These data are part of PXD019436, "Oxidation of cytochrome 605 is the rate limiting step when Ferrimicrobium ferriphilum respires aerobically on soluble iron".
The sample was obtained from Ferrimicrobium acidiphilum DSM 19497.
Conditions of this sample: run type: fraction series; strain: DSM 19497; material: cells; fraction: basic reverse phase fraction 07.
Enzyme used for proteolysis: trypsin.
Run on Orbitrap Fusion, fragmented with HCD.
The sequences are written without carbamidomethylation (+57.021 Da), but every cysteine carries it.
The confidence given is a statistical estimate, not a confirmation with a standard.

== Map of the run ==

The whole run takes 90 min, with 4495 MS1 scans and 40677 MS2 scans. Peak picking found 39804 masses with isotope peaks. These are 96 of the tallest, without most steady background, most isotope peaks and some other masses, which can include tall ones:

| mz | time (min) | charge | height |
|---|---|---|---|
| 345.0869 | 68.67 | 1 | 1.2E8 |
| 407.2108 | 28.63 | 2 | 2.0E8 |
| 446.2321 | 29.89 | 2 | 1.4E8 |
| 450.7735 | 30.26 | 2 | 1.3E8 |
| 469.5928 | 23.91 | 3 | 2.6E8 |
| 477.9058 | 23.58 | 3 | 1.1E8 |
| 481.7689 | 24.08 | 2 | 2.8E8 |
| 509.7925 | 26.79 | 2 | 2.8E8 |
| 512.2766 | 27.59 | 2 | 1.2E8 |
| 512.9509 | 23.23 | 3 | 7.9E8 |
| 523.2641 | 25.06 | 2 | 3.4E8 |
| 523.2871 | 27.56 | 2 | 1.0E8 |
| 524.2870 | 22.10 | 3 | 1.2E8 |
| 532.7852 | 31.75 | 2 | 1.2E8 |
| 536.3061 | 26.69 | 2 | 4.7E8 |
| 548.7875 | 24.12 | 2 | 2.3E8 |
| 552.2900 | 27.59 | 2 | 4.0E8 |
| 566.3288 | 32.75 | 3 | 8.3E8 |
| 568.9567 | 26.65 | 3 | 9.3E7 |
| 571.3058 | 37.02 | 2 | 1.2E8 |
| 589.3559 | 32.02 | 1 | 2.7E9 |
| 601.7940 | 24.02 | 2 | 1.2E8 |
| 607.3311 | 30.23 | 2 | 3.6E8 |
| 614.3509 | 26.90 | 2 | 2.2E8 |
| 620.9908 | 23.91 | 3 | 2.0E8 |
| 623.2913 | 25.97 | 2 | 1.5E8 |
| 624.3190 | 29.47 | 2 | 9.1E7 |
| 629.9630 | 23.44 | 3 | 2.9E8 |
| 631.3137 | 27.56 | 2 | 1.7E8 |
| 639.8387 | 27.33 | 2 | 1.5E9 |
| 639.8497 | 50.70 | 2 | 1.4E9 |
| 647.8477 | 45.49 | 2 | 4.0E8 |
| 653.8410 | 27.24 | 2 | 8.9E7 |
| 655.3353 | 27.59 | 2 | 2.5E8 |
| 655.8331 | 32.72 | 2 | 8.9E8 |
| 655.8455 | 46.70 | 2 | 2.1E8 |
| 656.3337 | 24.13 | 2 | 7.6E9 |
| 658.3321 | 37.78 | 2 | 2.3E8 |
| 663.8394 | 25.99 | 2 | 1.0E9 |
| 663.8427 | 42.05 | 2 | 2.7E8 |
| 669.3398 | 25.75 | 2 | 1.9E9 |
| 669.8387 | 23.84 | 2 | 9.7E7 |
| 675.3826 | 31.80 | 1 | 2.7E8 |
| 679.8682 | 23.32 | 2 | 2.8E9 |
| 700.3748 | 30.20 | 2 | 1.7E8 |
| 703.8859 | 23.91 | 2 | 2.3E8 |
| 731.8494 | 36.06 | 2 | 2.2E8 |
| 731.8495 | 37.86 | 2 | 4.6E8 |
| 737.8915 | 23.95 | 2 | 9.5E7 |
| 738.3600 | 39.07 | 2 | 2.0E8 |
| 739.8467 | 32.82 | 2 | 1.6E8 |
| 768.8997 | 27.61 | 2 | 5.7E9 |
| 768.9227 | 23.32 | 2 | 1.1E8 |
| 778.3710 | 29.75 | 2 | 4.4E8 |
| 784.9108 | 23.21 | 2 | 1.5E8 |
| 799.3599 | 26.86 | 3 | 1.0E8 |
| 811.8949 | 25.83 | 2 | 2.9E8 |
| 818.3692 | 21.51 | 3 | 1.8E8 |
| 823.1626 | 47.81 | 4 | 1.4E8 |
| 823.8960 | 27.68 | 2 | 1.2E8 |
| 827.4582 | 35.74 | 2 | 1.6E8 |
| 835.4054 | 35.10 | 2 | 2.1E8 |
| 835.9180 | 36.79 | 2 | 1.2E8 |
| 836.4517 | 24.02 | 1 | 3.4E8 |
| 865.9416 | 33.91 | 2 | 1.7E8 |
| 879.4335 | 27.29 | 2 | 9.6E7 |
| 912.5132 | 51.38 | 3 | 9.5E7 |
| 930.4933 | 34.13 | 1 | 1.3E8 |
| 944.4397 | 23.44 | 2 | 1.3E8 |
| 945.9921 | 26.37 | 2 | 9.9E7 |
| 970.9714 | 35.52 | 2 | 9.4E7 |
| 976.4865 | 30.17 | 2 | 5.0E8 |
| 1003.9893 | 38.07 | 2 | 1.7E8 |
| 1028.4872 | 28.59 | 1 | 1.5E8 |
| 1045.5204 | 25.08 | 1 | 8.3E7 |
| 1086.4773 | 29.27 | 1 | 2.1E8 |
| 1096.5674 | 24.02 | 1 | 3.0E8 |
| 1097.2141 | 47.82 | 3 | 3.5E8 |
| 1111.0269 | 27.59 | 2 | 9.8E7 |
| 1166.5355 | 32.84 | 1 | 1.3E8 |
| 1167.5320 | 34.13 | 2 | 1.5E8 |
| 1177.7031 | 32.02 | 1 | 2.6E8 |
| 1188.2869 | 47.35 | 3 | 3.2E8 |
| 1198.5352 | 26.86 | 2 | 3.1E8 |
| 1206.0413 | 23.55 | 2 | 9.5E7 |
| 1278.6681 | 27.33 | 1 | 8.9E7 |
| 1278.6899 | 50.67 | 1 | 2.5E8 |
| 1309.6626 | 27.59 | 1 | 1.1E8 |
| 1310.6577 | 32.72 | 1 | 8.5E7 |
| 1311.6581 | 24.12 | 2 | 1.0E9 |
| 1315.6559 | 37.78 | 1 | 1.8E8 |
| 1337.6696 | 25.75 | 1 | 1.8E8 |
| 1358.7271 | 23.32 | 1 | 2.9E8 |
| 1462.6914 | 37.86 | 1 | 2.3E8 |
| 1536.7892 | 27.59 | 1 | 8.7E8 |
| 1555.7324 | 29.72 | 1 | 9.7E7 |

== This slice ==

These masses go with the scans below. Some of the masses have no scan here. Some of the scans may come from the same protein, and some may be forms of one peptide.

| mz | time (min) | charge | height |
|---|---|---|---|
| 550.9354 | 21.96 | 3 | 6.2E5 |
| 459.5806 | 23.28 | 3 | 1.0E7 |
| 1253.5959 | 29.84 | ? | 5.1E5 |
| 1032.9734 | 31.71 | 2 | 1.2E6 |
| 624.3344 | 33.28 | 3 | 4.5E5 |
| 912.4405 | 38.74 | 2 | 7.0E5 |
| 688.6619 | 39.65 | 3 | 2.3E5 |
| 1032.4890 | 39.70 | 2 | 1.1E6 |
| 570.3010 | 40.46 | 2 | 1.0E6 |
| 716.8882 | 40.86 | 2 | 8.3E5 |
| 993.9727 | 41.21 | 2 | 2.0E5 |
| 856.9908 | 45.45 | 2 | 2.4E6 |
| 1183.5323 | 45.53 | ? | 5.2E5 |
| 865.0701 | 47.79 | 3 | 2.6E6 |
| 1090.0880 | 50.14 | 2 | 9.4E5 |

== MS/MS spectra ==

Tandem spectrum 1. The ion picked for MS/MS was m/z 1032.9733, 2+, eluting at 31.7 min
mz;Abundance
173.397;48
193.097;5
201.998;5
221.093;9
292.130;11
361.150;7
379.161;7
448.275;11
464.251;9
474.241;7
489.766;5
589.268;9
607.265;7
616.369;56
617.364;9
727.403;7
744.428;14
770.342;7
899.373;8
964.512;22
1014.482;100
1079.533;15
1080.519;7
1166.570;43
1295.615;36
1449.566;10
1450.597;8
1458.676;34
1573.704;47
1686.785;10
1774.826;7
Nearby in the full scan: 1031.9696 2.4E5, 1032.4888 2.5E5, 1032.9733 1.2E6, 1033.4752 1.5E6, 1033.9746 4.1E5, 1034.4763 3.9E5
Peaks accounted for: y4 (448.275); y6 (616.369); y7 (744.428); y9 (964.512); y10 (1079.533); y11 (1166.570); y12 (1295.615); y13 (1458.676); y14 (1573.704); y15 (1686.785); b2 (221.093); b3 (292.130); b4 (379.161); b7 (770.342); b8 (899.373); b13 (1449.566); y7-NH3 (727.403); b4-H2O (361.150); b5-H2O (474.241); b6-H2O (589.268); a2 (193.097)
Best hit: GYASLDYESDGYQPASLTK
Estimated probability: 0.99
Other possibilities: none
Source protein: Elongation factor 4 (lepA, A0A0D8FUR6)

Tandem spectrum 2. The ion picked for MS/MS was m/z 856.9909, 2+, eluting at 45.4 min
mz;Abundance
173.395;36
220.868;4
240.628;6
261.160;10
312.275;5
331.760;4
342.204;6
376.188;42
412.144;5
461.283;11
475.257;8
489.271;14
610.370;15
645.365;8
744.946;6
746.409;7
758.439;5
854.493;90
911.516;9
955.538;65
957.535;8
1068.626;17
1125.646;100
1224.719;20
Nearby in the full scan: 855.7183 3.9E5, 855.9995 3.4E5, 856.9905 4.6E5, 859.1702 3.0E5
Peaks accounted for: y6 (610.370); y8 (854.493); y9 (955.538); y10 (1068.626); y11 (1125.646); y12 (1224.719); b2 (261.160); b3 (376.188); b4 (489.271); b6 (645.365); b7 (758.439); internal LDL (342.204)
Best hit: FLDLVGITPFPPAVAR
Estimated probability: 0.99
Other possibilities: none
Source protein: Baseplate J-like protein (FEAC_09190, A0A0D8FY67)

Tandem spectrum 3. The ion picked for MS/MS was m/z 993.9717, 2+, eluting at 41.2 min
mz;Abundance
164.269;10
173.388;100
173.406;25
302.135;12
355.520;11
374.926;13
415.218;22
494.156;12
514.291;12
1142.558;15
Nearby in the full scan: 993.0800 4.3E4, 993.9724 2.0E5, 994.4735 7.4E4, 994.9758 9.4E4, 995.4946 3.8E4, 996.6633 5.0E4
Peaks accounted for: y9 (1142.558); b3 (302.135); b4 (415.218); b5 (514.291)
Best hit: ATELVESDPTYVM(ox)LQQF
Estimated probability: 0.85
Other possibilities: another sequence or form (0.15)
Source protein: Cysteine synthase (cysK1, A0A0D8FRU4)

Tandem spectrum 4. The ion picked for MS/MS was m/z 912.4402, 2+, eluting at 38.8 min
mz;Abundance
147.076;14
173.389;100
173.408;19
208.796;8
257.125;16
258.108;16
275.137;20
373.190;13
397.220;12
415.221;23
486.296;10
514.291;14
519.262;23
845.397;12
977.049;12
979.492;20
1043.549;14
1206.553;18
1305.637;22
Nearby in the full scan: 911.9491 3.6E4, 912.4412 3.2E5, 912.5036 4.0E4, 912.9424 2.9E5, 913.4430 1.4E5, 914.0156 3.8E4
Compared with scan 3, this peptide measures about 163.06 Da lighter. Shared peaks include scan 3's b4 and b5. Moved by the same mass: that scan's y9 to 979.492 (y8 here).
Peaks accounted for: y1 (147.076); y2 (275.137); y4 (519.262); y8 (979.492); b4 (415.221); b5 (514.291); b8 (845.397); b11 (1206.553); b12 (1305.637); y2-H2O (257.125); y2-NH3 (258.108); a5 (486.296); internal MLQ (373.190)
Best hit: ATELVESDPTYVMLQQ
Estimated probability: 0.90
Other possibilities: none
Source protein: Cysteine synthase (cysK1, A0A0D8FRU4)

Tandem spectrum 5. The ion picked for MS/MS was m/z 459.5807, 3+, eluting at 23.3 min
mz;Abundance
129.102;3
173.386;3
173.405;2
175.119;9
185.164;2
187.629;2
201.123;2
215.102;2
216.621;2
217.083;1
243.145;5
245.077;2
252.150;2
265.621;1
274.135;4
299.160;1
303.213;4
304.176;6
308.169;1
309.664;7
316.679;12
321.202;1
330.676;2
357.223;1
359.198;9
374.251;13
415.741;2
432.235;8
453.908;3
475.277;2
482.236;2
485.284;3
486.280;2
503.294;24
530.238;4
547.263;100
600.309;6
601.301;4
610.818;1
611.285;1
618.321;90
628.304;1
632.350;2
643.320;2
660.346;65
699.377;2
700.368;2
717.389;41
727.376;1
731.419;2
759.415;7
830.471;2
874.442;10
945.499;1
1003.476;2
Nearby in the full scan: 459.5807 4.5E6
Peaks accounted for: y1 (175.119); y2 (303.213); y3 (374.251); y3^2 (187.629); y4 (503.294); y4^2 (252.150); y5 (618.321); y5^2 (309.664); y6 (717.389); y6^2 (359.198); y7 (830.471); y7^2 (415.741); y8 (945.499); y10^2 (610.818); b2 (304.176); b3 (432.235); b3^2 (216.621); b4 (547.263); b4^2 (274.135); b5 (660.346); b5^2 (330.676); b6 (759.415); b7 (874.442); b8 (1003.476); y3-NH3 (357.223); y4-H2O (485.284); y4-H2O^2 (243.145); y5-H2O (600.309); y6-H2O (699.377); y6-NH3 (700.368); b4-NH3 (530.238); b4-NH3^2 (265.621); b5-NH3 (643.320); a5 (632.350); a6 (731.419); prec-NH3^3 (453.908); internal VD (215.102); internal DE-CO (217.083); internal DE (245.077)
Best hit: RFQDIVDEAKR
Estimated probability: 0.99
Other possibilities: none
Source protein: Baseplate J-like protein (FEAC_09190, A0A0D8FY67)

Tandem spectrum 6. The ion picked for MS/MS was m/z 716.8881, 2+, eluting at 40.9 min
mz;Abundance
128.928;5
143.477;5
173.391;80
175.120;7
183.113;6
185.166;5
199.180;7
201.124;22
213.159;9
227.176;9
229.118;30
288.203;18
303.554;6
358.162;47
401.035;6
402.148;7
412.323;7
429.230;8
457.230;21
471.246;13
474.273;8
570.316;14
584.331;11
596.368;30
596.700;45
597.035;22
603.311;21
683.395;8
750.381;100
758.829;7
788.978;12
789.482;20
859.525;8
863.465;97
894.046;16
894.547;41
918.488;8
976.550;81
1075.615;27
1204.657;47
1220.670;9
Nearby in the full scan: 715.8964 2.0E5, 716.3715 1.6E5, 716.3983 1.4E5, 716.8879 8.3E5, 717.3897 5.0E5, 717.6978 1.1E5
Peaks accounted for: y1 (175.120); y2 (288.203); y4 (474.273); y5 (603.311); y6 (750.381); y7 (863.465); y8 (976.550); y9 (1075.615); y10 (1204.657); b2 (229.118); b3 (358.162); b4 (457.230); b5 (570.316); b6 (683.395); a2 (201.124); internal VL-CO (185.166); internal LL-CO (199.180); internal VL (213.159); internal LL (227.176); internal EEVL (471.246)
Best hit: VEEVLLFEADLR
Estimated probability: 0.99
Other possibilities: none
Source protein: Baseplate J-like protein (FEAC_09190, A0A0D8FY67)

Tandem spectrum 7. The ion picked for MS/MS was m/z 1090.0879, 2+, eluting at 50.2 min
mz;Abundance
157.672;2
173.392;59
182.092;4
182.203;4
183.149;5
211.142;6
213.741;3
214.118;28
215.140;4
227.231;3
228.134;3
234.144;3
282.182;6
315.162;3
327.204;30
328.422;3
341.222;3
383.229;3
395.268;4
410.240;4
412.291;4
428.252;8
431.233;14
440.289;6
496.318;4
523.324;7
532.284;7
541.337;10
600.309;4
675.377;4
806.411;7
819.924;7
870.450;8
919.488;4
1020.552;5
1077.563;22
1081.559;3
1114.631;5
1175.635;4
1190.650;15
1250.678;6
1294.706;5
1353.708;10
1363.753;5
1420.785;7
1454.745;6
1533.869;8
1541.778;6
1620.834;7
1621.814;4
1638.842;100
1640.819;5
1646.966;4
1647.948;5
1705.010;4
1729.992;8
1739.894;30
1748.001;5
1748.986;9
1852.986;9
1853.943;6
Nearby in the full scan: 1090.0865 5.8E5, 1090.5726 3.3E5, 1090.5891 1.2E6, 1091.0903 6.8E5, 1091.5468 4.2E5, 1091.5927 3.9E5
Peaks accounted for: y2 (234.144); y6 (675.377); y7 (806.411); y8 (919.488); y9 (1020.552); y10 (1077.563); y11 (1190.650); y12 (1353.708); y13 (1454.745); y14 (1541.778); y15 (1638.842); y15^2 (819.924); y16 (1739.894); y16^2 (870.450); y17 (1852.986); b2 (214.118); b3 (327.204); b4 (440.289); b5 (541.337); y15-H2O (1620.834); y15-NH3 (1621.814); b5-H2O (523.324); a4 (412.291); prec-NH3^2 (1081.559); internal IT (215.140); internal NI (228.134); internal NII (341.222)
Best hit: VNIITPSTYIGTIMELAQSK
Estimated probability: 0.99
Other possibilities: none
Source protein: Elongation factor 4 (lepA, A0A0D8FUR6)

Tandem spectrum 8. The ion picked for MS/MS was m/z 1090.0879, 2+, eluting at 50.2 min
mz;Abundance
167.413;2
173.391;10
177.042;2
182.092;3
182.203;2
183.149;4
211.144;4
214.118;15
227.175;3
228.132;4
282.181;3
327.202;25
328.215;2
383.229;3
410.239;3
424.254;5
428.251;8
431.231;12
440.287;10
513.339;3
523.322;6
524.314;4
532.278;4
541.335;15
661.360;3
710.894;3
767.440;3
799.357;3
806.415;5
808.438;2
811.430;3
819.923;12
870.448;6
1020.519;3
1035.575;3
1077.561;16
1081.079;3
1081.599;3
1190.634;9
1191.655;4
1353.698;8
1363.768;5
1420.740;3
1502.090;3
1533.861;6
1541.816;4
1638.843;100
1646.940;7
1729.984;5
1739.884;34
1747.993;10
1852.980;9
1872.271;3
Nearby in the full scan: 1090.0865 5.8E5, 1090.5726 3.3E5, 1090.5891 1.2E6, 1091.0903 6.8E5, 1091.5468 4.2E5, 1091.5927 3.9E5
Same precursor as scan 7 and at about the same time. Shared peaks include that scan's y10, y11, y12, y15, y15^2, y16, y16^2 and y17.
Peaks accounted for: y7 (806.415); y10 (1077.561); y11 (1190.634); y12 (1353.698); y15 (1638.843); y15^2 (819.923); y16 (1739.884); y16^2 (870.448); y17 (1852.980); b2 (214.118); b3 (327.202); b4 (440.287); b5 (541.335); b5-H2O (523.322); b5-NH3 (524.314); a5 (513.339); prec-H2O^2 (1081.079); internal II (227.175); internal NI (228.132)
Best hit: VNIITPSTYIGTIMELAQSK
Estimated probability: 0.99
Other possibilities: none
Source protein: Elongation factor 4 (lepA, A0A0D8FUR6)

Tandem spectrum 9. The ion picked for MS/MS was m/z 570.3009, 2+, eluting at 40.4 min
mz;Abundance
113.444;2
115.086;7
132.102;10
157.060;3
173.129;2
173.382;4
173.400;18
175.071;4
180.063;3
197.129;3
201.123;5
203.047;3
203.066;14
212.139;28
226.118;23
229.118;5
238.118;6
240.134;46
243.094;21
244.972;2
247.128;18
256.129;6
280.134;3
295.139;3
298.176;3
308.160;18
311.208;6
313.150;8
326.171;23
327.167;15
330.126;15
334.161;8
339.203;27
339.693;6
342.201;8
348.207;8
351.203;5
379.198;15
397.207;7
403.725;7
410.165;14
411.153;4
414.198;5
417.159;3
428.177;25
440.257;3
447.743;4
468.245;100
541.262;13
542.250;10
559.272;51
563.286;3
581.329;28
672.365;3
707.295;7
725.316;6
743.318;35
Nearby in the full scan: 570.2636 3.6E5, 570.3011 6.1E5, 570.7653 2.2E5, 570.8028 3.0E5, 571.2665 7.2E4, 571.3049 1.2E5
Peaks accounted for: no ion series assigned
Best hit: no confident match

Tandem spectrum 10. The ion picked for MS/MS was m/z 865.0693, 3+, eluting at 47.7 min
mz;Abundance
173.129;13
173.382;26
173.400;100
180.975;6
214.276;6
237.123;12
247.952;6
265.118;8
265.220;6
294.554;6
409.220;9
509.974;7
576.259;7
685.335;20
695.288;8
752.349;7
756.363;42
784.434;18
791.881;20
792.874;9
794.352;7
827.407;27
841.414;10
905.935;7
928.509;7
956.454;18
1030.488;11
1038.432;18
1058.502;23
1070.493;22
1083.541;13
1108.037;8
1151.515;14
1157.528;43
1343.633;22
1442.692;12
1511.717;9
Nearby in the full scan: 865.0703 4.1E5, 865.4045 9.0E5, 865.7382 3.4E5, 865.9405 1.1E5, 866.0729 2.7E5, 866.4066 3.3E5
Peaks accounted for: y3 (409.220); y5 (685.335); y6 (756.363); y7 (827.407); y8 (956.454); y9 (1070.493); y10 (1157.528); y12 (1343.633); y13 (1442.692); b2 (265.118); b6 (695.288); b7 (794.352); b9 (1038.432); b10 (1151.515); a2 (237.123)
Best hit: TYDSEVVDEIVSVSNEAAFEYAR
Estimated probability: 0.99
Other possibilities: none
Source protein: Cysteine synthase (cysK1, A0A0D8FRU4)

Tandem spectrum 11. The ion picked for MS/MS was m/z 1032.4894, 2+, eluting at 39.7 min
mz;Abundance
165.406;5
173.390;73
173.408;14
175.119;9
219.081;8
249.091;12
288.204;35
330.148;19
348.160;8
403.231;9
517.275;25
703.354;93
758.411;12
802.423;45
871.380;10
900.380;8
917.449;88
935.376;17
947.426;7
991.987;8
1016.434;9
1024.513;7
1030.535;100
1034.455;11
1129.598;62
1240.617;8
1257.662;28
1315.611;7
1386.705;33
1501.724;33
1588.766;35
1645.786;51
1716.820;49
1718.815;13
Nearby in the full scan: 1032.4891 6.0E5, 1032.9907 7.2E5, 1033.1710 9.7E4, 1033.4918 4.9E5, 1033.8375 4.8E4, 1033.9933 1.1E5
Peaks accounted for: y1 (175.119); y2 (288.204); y3 (403.231); y4 (517.275); y5 (703.354); y6 (802.423); y7 (917.449); y8 (1030.535); y9 (1129.598); y10 (1257.662); y11 (1386.705); y12 (1501.724); y13 (1588.766); y14 (1645.786); y15 (1716.820); b3 (348.160); b9 (935.376); b10 (1034.455); b3-H2O (330.148); b9-CH4SO (871.380); b10-H2O (1016.434); internal M(ox)A (219.081); internal TM(ox) (249.091)
Best hit: VTM(ox)AGSDEQVIDVWNDLR
Estimated probability: 0.99
Other possibilities: none
Source protein: Baseplate J-like protein (FEAC_09190, A0A0D8FY67)

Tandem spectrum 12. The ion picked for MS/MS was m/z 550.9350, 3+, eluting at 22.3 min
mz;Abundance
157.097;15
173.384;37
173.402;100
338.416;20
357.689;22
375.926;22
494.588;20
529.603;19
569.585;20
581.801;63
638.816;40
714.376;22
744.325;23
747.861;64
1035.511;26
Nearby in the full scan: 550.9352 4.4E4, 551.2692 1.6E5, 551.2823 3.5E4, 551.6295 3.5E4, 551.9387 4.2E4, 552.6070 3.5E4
Peaks accounted for: y8 (714.376); y8^2 (357.689); y12^2 (581.801); y13^2 (638.816); y15^2 (747.861); b2 (157.097); b16-NH3^2 (744.325); prec-CH4SO^3 (529.603)
Best hit: GVAM(ox)NPVDHPLGGGEGK
Estimated probability: 0.90
Other possibilities: none
Source protein: Large ribosomal subunit protein uL2 (rplB, A0A0D8FWX8)

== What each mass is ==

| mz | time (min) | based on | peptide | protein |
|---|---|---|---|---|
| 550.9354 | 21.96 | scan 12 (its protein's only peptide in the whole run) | GVAM(ox)NPVDHPLGGGEGK | rplB (rests on one peptide) |
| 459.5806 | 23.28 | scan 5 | RFQDIVDEAKR | Baseplate J-like protein (A0A0D8FY67) |
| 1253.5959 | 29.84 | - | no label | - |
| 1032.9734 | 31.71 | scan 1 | GYASLDYESDGYQPASLTK | lepA |
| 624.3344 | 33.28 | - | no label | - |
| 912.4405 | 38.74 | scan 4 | ATELVESDPTYVMLQQ | cysK1 |
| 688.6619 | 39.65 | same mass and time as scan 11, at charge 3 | VTM(ox)AGSDEQVIDVWNDLR | Baseplate J-like protein (A0A0D8FY67) |
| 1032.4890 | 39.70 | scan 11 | VTM(ox)AGSDEQVIDVWNDLR | Baseplate J-like protein (A0A0D8FY67) |
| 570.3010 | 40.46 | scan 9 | no label | - |
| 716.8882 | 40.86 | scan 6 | VEEVLLFEADLR | Baseplate J-like protein (A0A0D8FY67) |
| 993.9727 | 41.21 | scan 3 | ATELVESDPTYVM(ox)LQQF | cysK1 |
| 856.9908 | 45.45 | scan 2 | FLDLVGITPFPPAVAR | Baseplate J-like protein (A0A0D8FY67) |
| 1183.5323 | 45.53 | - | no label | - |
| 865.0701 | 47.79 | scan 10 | TYDSEVVDEIVSVSNEAAFEYAR | cysK1 |
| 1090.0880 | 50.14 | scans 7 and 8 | VNIITPSTYIGTIMELAQSK | lepA |

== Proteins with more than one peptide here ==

- Scans 1, 7 and 8: 2 peptides of Elongation factor 4 (lepA, A0A0D8FUR6). These scans cover residues 404-423 and 463-481 of its 595 residues.
- Scans 2, 5, 6 and 11: 4 peptides of Baseplate J-like protein (FEAC_09190, A0A0D8FY67). These scans cover residues 12-22, 69-84, 138-155 and 608-619 of its 649 residues.
- Scans 3, 4 and 10: 3 peptides of Cysteine synthase (cysK1, A0A0D8FRU4). These scans cover residues 129-145 and 231-253 of its 310 residues.